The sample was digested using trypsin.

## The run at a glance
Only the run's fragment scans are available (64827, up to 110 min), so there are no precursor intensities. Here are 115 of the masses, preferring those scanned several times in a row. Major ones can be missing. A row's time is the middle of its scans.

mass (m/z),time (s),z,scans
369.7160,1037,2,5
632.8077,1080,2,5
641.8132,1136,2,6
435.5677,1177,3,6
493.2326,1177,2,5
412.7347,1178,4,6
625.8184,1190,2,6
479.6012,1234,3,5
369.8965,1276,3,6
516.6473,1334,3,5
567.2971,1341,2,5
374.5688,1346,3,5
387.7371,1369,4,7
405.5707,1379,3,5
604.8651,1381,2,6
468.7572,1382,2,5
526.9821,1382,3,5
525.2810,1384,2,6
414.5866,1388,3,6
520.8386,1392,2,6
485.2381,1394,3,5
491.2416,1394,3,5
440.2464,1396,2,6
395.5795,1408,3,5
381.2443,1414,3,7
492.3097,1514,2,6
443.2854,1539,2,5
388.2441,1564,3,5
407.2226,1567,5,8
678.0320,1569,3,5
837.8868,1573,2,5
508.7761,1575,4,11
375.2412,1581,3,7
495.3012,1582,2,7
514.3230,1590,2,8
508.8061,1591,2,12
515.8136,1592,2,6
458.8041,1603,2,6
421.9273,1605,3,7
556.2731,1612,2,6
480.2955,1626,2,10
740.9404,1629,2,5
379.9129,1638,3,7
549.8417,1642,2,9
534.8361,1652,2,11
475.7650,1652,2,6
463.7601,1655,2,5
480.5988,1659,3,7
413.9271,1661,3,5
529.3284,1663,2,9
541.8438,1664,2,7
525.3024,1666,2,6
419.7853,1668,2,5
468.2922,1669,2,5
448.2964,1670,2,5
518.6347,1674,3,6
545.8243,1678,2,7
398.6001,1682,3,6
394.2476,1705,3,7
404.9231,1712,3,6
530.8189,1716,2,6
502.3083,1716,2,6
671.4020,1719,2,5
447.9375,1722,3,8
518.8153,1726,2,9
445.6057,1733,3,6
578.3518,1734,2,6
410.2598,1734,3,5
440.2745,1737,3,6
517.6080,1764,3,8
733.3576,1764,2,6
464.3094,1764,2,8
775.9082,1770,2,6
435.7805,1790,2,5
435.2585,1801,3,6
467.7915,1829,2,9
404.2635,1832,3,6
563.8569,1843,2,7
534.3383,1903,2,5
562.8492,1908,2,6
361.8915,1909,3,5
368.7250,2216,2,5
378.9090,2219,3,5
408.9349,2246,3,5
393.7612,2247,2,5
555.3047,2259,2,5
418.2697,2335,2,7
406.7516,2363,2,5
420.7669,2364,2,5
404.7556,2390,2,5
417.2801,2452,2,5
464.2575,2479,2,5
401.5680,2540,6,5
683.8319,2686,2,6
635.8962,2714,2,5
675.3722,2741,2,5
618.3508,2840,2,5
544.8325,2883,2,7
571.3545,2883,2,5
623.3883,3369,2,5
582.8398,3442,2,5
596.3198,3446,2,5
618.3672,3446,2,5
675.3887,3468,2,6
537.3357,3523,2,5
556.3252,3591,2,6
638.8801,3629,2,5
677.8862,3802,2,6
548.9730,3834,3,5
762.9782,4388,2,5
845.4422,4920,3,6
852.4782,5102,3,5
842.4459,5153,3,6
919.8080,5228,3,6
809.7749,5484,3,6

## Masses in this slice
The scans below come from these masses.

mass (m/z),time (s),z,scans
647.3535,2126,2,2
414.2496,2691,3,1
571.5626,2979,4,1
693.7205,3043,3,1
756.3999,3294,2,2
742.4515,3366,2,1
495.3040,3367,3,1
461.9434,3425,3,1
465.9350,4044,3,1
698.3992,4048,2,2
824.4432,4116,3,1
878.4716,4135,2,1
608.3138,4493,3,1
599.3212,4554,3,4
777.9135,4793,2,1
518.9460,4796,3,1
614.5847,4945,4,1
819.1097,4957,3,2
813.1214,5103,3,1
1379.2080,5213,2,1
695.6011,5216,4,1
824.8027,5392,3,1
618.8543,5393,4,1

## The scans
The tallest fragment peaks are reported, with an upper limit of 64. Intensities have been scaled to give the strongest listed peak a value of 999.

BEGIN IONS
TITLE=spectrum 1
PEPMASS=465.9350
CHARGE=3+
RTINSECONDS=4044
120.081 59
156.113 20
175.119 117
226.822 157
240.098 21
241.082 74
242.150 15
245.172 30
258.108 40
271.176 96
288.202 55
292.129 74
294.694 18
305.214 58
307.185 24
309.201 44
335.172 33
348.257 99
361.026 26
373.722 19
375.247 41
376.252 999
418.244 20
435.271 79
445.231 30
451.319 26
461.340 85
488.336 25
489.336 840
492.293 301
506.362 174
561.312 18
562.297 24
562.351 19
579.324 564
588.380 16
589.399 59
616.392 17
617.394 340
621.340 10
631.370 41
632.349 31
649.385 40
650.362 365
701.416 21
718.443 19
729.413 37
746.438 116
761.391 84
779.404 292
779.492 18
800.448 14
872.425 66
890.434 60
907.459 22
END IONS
Fragment assignments:
b1	376.252
b2	489.336
y5	579.324
y6	650.362
b3	617.394
y4	492.293
y7	779.404
y1	175.119
b4	746.438
a1	348.257
y2-NH3	271.176
a2	461.340
y7-H2O	761.391
y3	435.271
SGF internal	292.129
y8-NH3	890.434
a3	589.399
imm(F)	120.081
intact tag	305.214
y2	288.202
QE internal	258.108
b4-NH3	729.413
y6-H2O	632.349
y8-H2O++	445.231
y5-NH3	562.297
y8	907.459
QE-H2O internal	240.098
y3-NH3	418.244
a4	718.443
y5-H2O	561.312
LQ internal	242.150
b5-NH3	800.448
Candidate: [+304.2071]-ALQEASGFIR
Probability correct: 99%

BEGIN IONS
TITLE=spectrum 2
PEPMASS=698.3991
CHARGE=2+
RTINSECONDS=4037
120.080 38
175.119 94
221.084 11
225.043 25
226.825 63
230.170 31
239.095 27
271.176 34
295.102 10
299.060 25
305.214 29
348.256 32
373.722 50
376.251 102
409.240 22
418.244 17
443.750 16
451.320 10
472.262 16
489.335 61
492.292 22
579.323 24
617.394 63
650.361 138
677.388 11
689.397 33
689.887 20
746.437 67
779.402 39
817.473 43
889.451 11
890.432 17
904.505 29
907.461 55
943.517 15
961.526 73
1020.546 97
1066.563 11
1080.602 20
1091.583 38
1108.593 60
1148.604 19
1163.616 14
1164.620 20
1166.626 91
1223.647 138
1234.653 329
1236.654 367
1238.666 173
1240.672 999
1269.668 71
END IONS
Same neutral mass as scan 1, at another charge and at about the same time. The peaks in common include scan 1's b3, b4, y1, y4, y5, y6, y7 and y8.
Fragment assignments:
y6	650.361
b1	376.251
y9	1020.546
y1	175.119
b7	961.526
b4	746.437
b3	617.394
b2	489.335
b8	1108.593
y8	907.461
b5	817.473
y7	779.402
imm(F)	120.080
y2-NH3	271.176
parent-H2O++	689.397
a1	348.256
intact tag	305.214
b6	904.505
y5	579.323
y4	492.292
a8	1080.602
parent-NH3++	689.887
y3-NH3	418.244
y8-NH3	890.432
b7-H2O	943.517
y8-H2O	889.451
Candidate: [+304.2071]-ALQEASGFIR
Probability correct: 99%

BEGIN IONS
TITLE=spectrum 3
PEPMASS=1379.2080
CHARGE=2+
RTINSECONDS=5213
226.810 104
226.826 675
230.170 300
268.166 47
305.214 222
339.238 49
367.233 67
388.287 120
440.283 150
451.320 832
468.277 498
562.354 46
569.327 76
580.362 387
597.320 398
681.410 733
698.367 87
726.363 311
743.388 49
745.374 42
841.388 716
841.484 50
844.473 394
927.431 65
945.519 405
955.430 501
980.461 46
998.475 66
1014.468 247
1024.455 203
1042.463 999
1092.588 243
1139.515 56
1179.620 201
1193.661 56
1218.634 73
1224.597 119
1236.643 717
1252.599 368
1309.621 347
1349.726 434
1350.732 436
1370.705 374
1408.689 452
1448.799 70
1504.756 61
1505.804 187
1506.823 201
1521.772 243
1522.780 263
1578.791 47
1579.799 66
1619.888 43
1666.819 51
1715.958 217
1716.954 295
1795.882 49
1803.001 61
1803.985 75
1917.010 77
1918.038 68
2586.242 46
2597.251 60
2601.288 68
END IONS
Fragment assignments:
b6	1042.463
y1	451.320
y3	681.410
y8	1236.643
b4	841.388
b5	955.430
b1	468.277
b10	1408.689
y9 isotope	1350.732
y9	1349.726
y5	945.519
b2	597.320
y4	844.473
y2	580.362
parent-NH3++	1370.705
b8	1252.599
b9	1309.621
b3	726.363
y13 isotope	1716.954
b11 isotope	1522.780
a6	1014.468
y6	1092.588
b11	1521.772
intact tag	305.214
y13	1715.958
b6-H2O	1024.455
y7	1179.620
y11	1505.804
a1	440.283
a8	1224.597
a3	698.367
y15	1917.010
a2	569.327
y8-H2O	1218.634
y10	1448.799
PLGV internal	367.233
b12 isotope	1579.799
a5	927.431
b11-NH3	1504.756
b7	1139.515
b14-NH3	1795.882
b12	1578.791
PLG internal	268.166
y2-H2O	562.354
Candidate: [+304.2071]-YEEDNSPLGVIGSFTYTEK[+304.2071]
Probability correct: 99%

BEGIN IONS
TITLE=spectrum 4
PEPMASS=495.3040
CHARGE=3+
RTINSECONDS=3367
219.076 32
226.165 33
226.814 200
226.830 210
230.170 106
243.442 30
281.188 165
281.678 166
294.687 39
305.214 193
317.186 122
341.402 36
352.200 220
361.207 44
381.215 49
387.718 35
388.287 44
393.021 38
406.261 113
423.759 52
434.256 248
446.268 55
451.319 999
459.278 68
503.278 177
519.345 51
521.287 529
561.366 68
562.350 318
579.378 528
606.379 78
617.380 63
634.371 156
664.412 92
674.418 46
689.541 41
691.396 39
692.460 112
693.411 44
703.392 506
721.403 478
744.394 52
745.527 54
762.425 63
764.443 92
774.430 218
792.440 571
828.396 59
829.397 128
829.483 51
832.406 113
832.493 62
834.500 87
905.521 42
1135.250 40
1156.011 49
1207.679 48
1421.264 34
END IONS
Fragment assignments:
y1	451.319
b5	792.440
b2	521.287
y2	579.378
b4-H2O	703.392
b4	721.403
y2-NH3	562.350
b1	434.256
b5-H2O	774.430
intact tag	305.214
b2-H2O	503.278
y2-NH3++	281.678
b3	634.371
a1	406.261
y3	692.460
a5	764.443
a3	606.379
y2-H2O	561.366
a4	693.411
b6	905.521
y1++	226.165
Candidate: [+304.2071]-ESISALQK[+304.2071]
Probability correct: 99%

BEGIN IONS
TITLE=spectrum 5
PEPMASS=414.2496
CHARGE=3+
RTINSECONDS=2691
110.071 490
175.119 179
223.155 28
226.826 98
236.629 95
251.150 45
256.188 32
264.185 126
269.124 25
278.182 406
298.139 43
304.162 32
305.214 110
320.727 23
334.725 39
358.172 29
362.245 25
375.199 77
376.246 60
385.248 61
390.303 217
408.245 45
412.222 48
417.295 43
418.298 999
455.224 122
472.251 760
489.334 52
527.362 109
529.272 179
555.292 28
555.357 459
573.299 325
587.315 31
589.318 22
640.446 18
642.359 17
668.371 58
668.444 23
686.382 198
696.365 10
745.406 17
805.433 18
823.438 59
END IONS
Fragment assignments:
b1	418.298
y4	472.251
imm(H)	110.071
b2	555.357
b2++	278.182
y5	573.299
a1	390.303
y6	686.382
y1	175.119
y4-NH3	455.224
intact tag	305.214
a2	527.362
y4++	236.629
y3	375.199
b4++	385.248
b4-H2O++	376.246
y7	823.438
y6-H2O	668.371
y7++	412.222
parent-H2O+++	408.245
HL internal	251.150
PAE internal	298.139
b3++	334.725
y2	304.162
y3-NH3	358.172
y5-H2O	555.292
HL-CO internal	223.155
b3	668.444
a3	640.446
y7-H2O	805.433
Candidate: [+304.2071]-IHLTPAER
Probability correct: 99%

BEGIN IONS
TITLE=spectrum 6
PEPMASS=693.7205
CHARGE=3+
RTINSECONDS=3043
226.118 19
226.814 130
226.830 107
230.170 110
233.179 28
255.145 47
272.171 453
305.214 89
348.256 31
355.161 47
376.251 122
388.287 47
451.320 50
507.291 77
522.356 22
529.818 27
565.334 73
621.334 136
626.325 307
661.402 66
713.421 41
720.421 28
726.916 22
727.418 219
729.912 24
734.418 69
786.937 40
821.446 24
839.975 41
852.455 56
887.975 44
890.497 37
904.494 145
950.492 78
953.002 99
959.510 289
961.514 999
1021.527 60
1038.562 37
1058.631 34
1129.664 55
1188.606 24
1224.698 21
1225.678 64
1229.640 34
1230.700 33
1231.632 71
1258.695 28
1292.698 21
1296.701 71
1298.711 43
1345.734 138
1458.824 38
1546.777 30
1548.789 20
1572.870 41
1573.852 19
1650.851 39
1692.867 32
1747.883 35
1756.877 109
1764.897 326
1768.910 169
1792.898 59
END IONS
Fragment assignments:
y2	272.171
y5	626.325
b8++	727.418
b11++	904.494
y9	1345.734
b3	621.334
b1	376.251
intact tag	305.214
b6	950.492
b2	507.291
y7++	565.334
b4	734.418
b7	1021.527
y12++	852.455
y7	1129.664
PQE internal	355.161
y2-NH3	255.145
b10++	839.975
y11	1572.870
y11++	786.937
y10	1458.824
y6	1058.631
a1	348.256
y8	1258.695
SEAK[+304.2071] internal	720.421
y6++	529.818
y10++	729.912
b5	821.446
PQ internal	226.118
Candidate: [+304.2071]-AMNISEAK[+304.2071]PQEPR
Probability correct: 99%

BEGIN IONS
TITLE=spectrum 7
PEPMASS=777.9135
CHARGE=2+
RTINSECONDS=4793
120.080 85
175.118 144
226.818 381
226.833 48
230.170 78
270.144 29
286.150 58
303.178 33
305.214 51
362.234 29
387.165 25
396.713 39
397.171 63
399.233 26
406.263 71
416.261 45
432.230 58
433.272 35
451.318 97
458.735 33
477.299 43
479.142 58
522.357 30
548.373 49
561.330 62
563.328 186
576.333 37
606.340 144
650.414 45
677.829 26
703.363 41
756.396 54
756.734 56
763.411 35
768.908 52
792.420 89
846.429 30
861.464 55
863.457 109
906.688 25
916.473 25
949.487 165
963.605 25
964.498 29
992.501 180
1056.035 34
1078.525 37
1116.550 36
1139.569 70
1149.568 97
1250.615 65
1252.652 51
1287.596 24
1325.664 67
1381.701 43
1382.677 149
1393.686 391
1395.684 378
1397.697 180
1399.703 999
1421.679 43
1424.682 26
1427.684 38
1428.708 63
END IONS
Fragment assignments:
y4	563.328
b6	992.501
y7	949.487
y1	175.118
b3	606.340
b5	863.457
y9	1149.568
b4	792.420
imm(F)	120.080
b1	406.263
b7	1139.569
y2-NH3	286.150
parent-H2O++	768.908
intact tag	305.214
b8	1252.652
y3	416.261
b2	477.299
y8	1078.525
y6	763.411
y2	303.178
y3-NH3	399.233
AEW internal	387.165
Candidate: [+304.2071]-TAEWAEFLQR
Probability correct: 99%

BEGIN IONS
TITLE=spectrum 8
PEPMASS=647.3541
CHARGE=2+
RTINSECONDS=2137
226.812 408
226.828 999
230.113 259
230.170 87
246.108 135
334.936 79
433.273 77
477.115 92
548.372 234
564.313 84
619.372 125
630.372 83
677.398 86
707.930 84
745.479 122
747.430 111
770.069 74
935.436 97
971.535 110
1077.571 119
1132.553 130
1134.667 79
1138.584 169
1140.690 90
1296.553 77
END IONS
Fragment assignments: no ion series assigned
Candidate: no peptide assigned

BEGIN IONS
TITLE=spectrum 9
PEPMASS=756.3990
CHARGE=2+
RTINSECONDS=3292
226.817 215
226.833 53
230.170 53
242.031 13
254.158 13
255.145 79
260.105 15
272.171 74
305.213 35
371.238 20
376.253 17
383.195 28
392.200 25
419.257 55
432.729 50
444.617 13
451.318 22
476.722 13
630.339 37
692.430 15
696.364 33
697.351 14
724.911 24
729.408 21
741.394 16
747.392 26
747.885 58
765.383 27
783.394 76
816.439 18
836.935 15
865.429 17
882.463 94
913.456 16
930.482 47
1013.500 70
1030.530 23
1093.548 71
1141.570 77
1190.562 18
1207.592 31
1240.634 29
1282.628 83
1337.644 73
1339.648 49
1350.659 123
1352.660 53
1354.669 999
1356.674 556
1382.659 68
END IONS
Fragment assignments:
b5	882.463
y2-NH3	255.145
b7	1141.570
b4	783.394
y2	272.171
y9	1093.548
b6	1013.500
parent-NH3++	747.885
b1	419.257
y8	930.482
y5	630.339
intact tag	305.213
b3	696.364
b8	1240.634
b4-H2O	765.383
parent-H2O++	747.392
y6	729.408
y3	371.238
y7	816.439
b5-NH3	865.429
y8-NH3	913.456
Candidate: [+304.2071]-NYNSVMQVPR
Probability correct: 99%

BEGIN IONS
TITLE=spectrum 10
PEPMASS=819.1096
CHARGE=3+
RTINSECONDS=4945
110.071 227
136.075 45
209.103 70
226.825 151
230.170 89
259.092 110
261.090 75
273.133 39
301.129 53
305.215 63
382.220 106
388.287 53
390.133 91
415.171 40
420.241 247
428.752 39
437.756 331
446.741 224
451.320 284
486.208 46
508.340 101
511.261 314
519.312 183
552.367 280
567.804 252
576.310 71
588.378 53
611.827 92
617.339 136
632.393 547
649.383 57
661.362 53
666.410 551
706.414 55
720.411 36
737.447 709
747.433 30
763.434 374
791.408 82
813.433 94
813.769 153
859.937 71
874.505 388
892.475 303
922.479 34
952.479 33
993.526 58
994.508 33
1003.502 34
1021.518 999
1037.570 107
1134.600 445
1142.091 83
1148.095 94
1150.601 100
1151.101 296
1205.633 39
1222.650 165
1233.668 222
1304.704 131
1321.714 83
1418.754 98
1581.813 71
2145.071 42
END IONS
Fragment assignments:
b6	1021.518
y4	737.447
y3	666.410
b3	632.393
b7	1134.600
y5	874.505
b4	763.434
y5++	437.756
b5	892.475
y1	451.320
y2	552.367
b1	420.241
imm(H)	110.071
b8	1233.668
b2	519.312
y8	1222.650
parent-NH3+++ isotope	813.769
b9	1304.704
EE internal	259.092
y6	1037.570
b10	1418.754
parent-NH3+++	813.433
y8++	611.827
MEE internal	390.133
y9	1321.714
ME internal	261.090
b11	1581.813
y7++	576.310
b12++	859.937
HA internal	209.103
intact tag	305.215
a6	993.526
y3-NH3	649.383
YH internal	301.129
y9++	661.362
ANYH internal	486.208
imm(Y)	136.075
NYH internal	415.171
y5-H2O++	428.752
YH-CO internal	273.133
b6-H2O	1003.502
b14++	952.479
Candidate: [+304.2071]-DVLMEEIVANYHANTK[+304.2071]
Probability correct: 99%

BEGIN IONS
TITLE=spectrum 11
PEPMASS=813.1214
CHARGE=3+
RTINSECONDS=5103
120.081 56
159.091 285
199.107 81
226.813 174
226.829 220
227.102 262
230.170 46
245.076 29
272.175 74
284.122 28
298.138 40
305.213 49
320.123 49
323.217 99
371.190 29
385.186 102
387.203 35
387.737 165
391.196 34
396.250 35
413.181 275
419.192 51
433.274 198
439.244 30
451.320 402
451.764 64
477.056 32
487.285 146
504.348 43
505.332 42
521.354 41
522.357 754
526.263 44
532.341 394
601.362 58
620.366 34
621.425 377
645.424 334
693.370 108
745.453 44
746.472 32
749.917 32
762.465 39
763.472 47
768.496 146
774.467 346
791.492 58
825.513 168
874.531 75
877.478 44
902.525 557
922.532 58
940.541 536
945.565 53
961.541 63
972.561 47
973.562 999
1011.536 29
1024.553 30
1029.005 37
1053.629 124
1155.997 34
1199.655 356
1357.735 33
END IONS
Fragment assignments:
b6	973.562
y2	522.357
b5	902.525
y1	451.320
b2	532.341
y3	621.425
b8	1199.655
b4	774.467
b3	645.424
imm(W)	159.091
PEW internal	413.181
PE internal	227.102
b1	433.274
y5	825.513
y4	768.496
PE-CO internal	199.107
a5	874.531
y6-NH3	922.532
imm(F)	120.081
a6	945.565
intact tag	305.213
PEWL internal	526.263
a2	504.348
y2-NH3	505.332
APE internal	298.138
a4	746.472
LEQ internal	371.190
Candidate: [+304.2071]-QVLEQAPEWLNGFVAK[+304.2071]
Probability correct: 90%

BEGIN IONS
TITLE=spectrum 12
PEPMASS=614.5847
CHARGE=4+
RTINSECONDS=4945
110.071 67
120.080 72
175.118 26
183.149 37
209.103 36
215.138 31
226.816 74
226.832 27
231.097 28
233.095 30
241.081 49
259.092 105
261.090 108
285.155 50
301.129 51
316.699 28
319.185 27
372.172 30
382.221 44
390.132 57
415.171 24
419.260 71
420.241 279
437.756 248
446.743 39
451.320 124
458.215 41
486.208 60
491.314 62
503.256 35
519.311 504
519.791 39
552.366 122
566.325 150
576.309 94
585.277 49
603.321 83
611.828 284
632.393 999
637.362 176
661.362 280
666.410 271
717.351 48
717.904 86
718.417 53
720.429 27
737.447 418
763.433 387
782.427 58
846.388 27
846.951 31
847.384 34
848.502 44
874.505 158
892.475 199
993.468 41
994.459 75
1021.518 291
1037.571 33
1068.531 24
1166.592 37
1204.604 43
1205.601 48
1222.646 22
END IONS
The same neutral mass as scan 10, at another charge and at about the same time. Recurring here: scan 10's y4, y5, y5++, y6, y7++, y8, y8++ and y9++.
Fragment assignments:
b3	632.393
b2	519.311
y4	737.447
b4	763.433
b6	1021.518
y8++	611.828
y9++	661.362
b1	420.241
y3	666.410
y5++	437.756
b5	892.475
y5	874.505
y1	451.320
y2	552.366
ME internal	261.090
EE internal	259.092
y7++	576.309
y10++	717.904
imm(H)	110.071
a2	491.314
ANYH internal	486.208
y11++	782.427
MEE internal	390.132
YH internal	301.129
VAN internal	285.155
EE-H2O internal	241.081
HA internal	209.103
y6	1037.571
y12++	846.951
ME-CO internal	233.095
EE-CO internal	231.097
NYH internal	415.171
y8	1222.646
Candidate: [+304.2071]-DVLMEEIVANYHANTK[+304.2071]
Probability correct: 99%
Likely co-fragmented peptide: [+304.2071]-NFAPIFEDVAQER (3+), giving y1 175.118, y4 503.256, b2 566.325, b3 637.362, y6 717.351, y8 993.468

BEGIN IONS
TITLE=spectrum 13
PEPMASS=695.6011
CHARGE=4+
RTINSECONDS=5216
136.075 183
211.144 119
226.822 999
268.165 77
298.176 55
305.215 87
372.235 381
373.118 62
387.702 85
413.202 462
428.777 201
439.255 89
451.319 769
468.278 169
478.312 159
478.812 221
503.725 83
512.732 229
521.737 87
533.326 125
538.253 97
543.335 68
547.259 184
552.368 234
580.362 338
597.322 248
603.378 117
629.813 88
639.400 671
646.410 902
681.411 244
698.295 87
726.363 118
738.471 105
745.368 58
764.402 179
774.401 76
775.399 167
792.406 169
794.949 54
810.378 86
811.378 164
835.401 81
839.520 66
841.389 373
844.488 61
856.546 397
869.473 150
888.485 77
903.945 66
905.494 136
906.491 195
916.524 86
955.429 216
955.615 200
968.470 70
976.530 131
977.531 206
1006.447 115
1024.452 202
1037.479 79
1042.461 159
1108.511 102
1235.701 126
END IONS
Fragment assignments: no ion series assigned
Candidate: not identified

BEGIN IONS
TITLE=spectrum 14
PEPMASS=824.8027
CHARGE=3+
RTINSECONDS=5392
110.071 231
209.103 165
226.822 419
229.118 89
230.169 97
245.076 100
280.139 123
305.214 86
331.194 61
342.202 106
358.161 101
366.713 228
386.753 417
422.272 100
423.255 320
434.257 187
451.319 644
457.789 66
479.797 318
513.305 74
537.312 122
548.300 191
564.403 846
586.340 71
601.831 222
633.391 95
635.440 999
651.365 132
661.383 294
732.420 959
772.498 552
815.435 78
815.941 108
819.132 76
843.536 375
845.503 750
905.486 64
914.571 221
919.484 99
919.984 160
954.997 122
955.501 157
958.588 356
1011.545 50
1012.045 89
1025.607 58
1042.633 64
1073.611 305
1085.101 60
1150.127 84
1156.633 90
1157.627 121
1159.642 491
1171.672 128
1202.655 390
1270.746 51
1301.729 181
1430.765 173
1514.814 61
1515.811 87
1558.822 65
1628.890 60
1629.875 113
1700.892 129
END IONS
Fragment assignments:
y3	635.440
b4	732.420
y2	564.403
b5	845.503
y1	451.319
y4	772.498
y4++	386.753
b8	1202.655
y5	843.536
b6	958.588
b7	1073.611
b3	661.383
imm(H)	110.071
y6	914.571
b2	548.300
b1	434.257
b9	1301.729
b10	1430.765
AH internal	209.103
b14++ isotope	919.984
b15++ isotope	955.501
b13	1700.892
y8	1171.672
AAH internal	280.139
b15++	954.997
b12	1629.875
LLD internal	342.202
LDE internal	358.161
y5++	422.272
DE internal	245.076
b14++	919.484
a3	633.391
LD internal	229.118
b16++ isotope	1012.045
y11 isotope	1515.811
intact tag	305.214
parent-NH3+++	819.132
y7-NH3++	513.305
y8++	586.340
y6++	457.789
b11	1558.822
y7	1042.633
y11	1514.814
y7-NH3	1025.607
y9	1270.746
b16++	1011.545
Candidate: [+304.2071]-ENLALLDEVEQAAHALK[+304.2071]
Probability correct: 99%

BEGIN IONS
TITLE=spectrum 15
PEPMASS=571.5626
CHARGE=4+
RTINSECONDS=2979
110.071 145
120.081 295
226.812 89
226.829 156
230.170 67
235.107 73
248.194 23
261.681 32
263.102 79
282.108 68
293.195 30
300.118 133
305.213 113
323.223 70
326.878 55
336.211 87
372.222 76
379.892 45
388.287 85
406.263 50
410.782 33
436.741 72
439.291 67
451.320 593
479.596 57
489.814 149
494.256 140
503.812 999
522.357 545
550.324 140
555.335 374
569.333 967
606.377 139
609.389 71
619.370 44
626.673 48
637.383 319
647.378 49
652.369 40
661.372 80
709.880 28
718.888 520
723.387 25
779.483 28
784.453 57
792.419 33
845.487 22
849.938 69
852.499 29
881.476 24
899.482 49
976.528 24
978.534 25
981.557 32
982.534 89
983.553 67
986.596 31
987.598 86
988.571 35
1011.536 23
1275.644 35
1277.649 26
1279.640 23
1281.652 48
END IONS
Fragment assignments: no ion series assigned
Candidate: not identified

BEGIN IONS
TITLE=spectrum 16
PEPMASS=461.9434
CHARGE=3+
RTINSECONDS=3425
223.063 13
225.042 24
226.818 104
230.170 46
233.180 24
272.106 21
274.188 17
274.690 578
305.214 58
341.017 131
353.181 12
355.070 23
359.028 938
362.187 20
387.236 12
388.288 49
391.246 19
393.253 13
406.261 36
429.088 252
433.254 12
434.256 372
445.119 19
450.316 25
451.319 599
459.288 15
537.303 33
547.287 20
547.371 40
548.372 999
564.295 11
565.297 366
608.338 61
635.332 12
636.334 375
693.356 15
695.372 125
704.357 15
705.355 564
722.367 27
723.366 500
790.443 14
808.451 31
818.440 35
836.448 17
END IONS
Fragment assignments:
y2	548.372
y1	451.319
y2++	274.690
b4-H2O	705.355
b4	723.366
b3	636.334
b1	434.256
b2	565.297
a4	695.372
a3	608.338
intact tag	305.214
a1	406.261
b5-H2O	818.440
a2	537.303
a5	808.451
b2-H2O	547.287
b5	836.448
Candidate: [+304.2071]-EMASLPK[+304.2071]
Probability correct: 99%

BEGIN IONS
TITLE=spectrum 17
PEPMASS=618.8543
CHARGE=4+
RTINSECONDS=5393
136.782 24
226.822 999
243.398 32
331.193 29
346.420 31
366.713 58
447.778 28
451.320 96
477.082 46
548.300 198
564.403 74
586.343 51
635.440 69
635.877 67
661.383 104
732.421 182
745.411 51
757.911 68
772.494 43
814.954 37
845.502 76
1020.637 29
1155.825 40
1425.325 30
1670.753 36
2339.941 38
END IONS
The same neutral mass as scan 14, in a different charge state and at about the same time. Shared peaks include scan 14's b3, b4, b5, y1, y2, y3, y4 and y8++.
Fragment assignments:
b2	548.300
b4	732.421
b3	661.383
y1	451.320
b5	845.502
y2	564.403
y3	635.440
y11++	757.911
y9++	635.877
y8++	586.343
y4	772.494
Candidate: [+304.2071]-ENLALLDEVEQAAHALK[+304.2071]
Probability correct: 99%

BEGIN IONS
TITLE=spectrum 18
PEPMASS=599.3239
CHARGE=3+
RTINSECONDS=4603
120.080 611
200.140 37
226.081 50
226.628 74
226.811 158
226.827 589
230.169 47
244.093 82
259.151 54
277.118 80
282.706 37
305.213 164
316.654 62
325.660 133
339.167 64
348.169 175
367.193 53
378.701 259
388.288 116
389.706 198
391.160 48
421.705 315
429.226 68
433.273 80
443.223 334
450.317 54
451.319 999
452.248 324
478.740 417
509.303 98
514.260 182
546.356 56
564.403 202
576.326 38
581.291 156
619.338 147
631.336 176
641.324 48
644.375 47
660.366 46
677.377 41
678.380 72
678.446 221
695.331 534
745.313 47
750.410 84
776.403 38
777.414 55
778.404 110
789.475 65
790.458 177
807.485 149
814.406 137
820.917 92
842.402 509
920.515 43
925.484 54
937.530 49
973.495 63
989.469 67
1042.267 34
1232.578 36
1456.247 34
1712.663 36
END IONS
Fragment assignments:
y1	451.319
imm(F)	120.080
b3	695.331
b4	842.402
b1	452.248
y3	678.446
y2	564.403
y4-NH3	790.458
b3-CH4SO	631.336
intact tag	305.213
b2	581.291
y4	807.485
a4	814.406
b4-CH4SO	778.404
EN internal	244.093
FE internal	277.118
b5	989.469
y4-H2O	789.475
EN-H2O internal	226.081
y5-NH3	937.530
ENF internal	391.160
y2++	282.706
Candidate: [+304.2071]-M[+15.9949]ENFFENLK[+304.2071]
Probability correct: 99%

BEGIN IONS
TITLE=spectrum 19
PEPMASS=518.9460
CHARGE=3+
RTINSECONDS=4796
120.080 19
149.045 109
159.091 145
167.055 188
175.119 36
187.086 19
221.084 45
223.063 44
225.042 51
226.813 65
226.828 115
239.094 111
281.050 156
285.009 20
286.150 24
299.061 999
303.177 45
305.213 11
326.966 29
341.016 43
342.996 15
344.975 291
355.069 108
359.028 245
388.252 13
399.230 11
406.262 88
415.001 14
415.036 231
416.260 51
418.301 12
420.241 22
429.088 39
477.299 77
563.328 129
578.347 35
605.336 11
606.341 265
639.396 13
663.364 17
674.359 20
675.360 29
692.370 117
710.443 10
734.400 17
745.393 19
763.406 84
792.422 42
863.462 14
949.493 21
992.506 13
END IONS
Same neutral mass as scan 7, at another charge and at about the same time. The peaks in common include scan 7's b5, b6, y1, y2, y3, y4, y6 and y7.
Fragment assignments:
b3	606.341
imm(W)	159.091
y4	563.328
y5	692.370
b1	406.262
y6	763.406
b2	477.299
y3	416.260
y2	303.177
b4	792.422
y1	175.119
a3	578.347
y2-NH3	286.150
y7	949.493
y5-H2O	674.359
imm(F)	120.080
y6-H2O	745.393
b5	863.462
b6	992.506
y3-NH3	399.230
intact tag	305.213
Candidate: [+304.2071]-TAEWAEFLQR
Probability correct: 99%

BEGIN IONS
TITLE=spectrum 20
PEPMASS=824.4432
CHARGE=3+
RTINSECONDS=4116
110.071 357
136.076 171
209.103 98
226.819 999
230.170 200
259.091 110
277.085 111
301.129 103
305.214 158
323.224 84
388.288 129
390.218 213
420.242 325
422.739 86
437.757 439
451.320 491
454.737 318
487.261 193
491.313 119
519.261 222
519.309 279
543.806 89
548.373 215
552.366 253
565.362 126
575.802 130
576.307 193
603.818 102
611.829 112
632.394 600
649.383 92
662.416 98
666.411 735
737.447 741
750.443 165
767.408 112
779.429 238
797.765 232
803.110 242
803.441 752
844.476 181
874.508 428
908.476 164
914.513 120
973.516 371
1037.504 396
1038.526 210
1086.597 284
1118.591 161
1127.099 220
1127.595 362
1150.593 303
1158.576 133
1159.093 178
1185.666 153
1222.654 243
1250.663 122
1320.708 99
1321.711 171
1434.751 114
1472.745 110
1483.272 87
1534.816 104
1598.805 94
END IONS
Relative to scan 12, the neutral mass is about 16.00 Da heavier. The peaks in common include that scan's y2, y3, y4, y5, y5++, y7++, y8 and y8++. Moved by the same mass: that scan's b4 to 779.429, b5 to 908.476, b6 to 1037.504.
Fragment assignments:
y4	737.447
y3	666.411
b3	632.394
y1	451.320
y5++	437.757
y5	874.508
b6	1037.504
b6-CH4SO	973.516
imm(H)	110.071
b1	420.242
b7	1150.593
b7-CH4SO	1086.597
b2	519.309
y2	552.366
y8	1222.654
parent-CH4SO+++	803.110
b4	779.429
y7++	576.307
b5-CH4SO	844.476
imm(Y)	136.076
y9	1321.711
b5	908.476
intact tag	305.214
b8-CH4SO	1185.666
a2	491.313
b10	1434.751
y8++	611.829
M[+15.9949]E internal	277.085
EE internal	259.091
YH internal	301.129
b9	1320.708
HA internal	209.103
y3-NH3	649.383
Candidate: [+304.2071]-DVLM[+15.9949]EEIVANYHANTK[+304.2071]
Probability correct: 99%

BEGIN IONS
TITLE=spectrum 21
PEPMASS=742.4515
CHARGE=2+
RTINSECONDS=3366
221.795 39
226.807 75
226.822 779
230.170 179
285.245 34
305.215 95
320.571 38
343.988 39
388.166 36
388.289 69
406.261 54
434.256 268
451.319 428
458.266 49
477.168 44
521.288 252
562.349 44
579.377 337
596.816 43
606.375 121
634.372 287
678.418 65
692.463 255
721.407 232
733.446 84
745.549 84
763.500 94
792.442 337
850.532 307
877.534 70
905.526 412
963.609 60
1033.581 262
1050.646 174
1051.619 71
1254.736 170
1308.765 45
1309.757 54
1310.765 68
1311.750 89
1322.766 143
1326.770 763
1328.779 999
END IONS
Same neutral mass as scan 4, in a different charge state and at about the same time. Recurring here: scan 4's b2, b3, b4, b5, b6, y1, y2 and y3.
Fragment assignments:
y1	451.319
b6	905.526
y2	579.377
b5	792.442
y5	850.532
b3	634.372
b1	434.256
b7	1033.581
y3	692.463
b2	521.288
b4	721.407
y7	1050.646
a3	606.375
intact tag	305.215
y4	763.500
parent-H2O++	733.446
a6	877.534
y6	963.609
a1	406.261
y2-NH3	562.349
Candidate: [+304.2071]-ESISALQK[+304.2071]
Probability correct: 99%

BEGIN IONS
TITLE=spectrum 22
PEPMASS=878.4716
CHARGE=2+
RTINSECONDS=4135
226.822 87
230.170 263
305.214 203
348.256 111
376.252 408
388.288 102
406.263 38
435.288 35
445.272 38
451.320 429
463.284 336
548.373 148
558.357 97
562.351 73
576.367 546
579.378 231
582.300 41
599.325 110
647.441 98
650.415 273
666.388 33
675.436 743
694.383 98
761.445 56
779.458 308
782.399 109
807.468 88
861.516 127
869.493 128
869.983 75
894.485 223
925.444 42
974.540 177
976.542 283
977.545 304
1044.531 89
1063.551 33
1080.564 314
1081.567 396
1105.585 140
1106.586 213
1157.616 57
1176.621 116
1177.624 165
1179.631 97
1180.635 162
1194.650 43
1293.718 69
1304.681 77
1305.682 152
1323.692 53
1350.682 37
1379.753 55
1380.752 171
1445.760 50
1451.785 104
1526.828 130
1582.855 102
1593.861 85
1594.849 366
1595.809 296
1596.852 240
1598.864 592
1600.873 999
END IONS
Fragment assignments:
intact tag	305.214
y8	974.540
y5	599.325
b4	782.399
b6	1044.531
b7	1157.616
y5-NH3	582.300
b1	406.263
y11	1350.682
Candidate: [+304.2071]-TFNDVYIPNVNR
Probability correct: 90%
Likely co-fragmented peptide: [+304.2071]-ASLVWDEAQK[+304.2071] (2+), giving y1 451.320, b2 463.284, b3 576.367, y2 579.378, y3 650.415, b4 675.436, y4 779.458, b5 861.516, y5 894.485, b6 976.542, y6 1080.564, b7 1105.585, b8 1176.621, y7 1179.631, b9 1304.681, y9 1379.753

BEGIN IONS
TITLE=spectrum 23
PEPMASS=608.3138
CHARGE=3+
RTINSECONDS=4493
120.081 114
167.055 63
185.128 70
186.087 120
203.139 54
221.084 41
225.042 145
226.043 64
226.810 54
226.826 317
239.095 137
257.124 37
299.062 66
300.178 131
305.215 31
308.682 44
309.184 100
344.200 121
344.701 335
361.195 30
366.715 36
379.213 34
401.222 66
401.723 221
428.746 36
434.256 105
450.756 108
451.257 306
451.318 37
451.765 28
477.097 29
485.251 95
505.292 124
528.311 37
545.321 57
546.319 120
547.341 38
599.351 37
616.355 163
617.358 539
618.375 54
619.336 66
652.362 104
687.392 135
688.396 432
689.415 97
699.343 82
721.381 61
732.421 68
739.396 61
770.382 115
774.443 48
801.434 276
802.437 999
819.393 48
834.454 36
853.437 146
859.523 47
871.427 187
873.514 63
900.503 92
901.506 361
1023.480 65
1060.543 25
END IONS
Fragment assignments:
y7	871.427
b5	853.437
b2	505.292
y6	770.382
imm(F)	120.081
b1	434.256
b3	652.362
y3	485.251
y5	699.343
b4-H2O	721.381
b4	739.396
intact tag	305.215
Candidate: [+304.2071]-EAFSNVTAVDFYR
Probability correct: 90%
Likely co-fragmented peptide: [+304.2071]-GPSAANVIAL (2+), giving y2 203.139, b3 546.319, b4 617.358, b5 688.396, b6 802.437, b7 901.506

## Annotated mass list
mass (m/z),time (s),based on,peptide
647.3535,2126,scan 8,unknown
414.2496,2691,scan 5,[+304.2071]-IHLTPAER
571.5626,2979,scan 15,unknown
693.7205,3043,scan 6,[+304.2071]-AMNISEAK[+304.2071]PQEPR
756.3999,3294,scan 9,[+304.2071]-NYNSVMQVPR
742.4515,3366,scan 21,[+304.2071]-ESISALQK[+304.2071]
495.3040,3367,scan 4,[+304.2071]-ESISALQK[+304.2071]
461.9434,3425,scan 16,[+304.2071]-EMASLPK[+304.2071]
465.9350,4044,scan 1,[+304.2071]-ALQEASGFIR
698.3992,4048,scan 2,[+304.2071]-ALQEASGFIR
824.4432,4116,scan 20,[+304.2071]-DVLM[+15.9949]EEIVANYHANTK[+304.2071]
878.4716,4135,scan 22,[+304.2071]-TFNDVYIPNVNR
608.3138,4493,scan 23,[+304.2071]-EAFSNVTAVDFYR
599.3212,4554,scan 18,[+304.2071]-M[+15.9949]ENFFENLK[+304.2071]
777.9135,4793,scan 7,[+304.2071]-TAEWAEFLQR
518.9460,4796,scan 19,[+304.2071]-TAEWAEFLQR
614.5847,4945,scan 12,[+304.2071]-DVLMEEIVANYHANTK[+304.2071]
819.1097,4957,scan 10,[+304.2071]-DVLMEEIVANYHANTK[+304.2071]
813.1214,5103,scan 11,[+304.2071]-QVLEQAPEWLNGFVAK[+304.2071]
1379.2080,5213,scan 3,[+304.2071]-YEEDNSPLGVIGSFTYTEK[+304.2071]
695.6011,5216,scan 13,unknown
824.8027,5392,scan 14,[+304.2071]-ENLALLDEVEQAAHALK[+304.2071]
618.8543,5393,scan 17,[+304.2071]-ENLALLDEVEQAAHALK[+304.2071]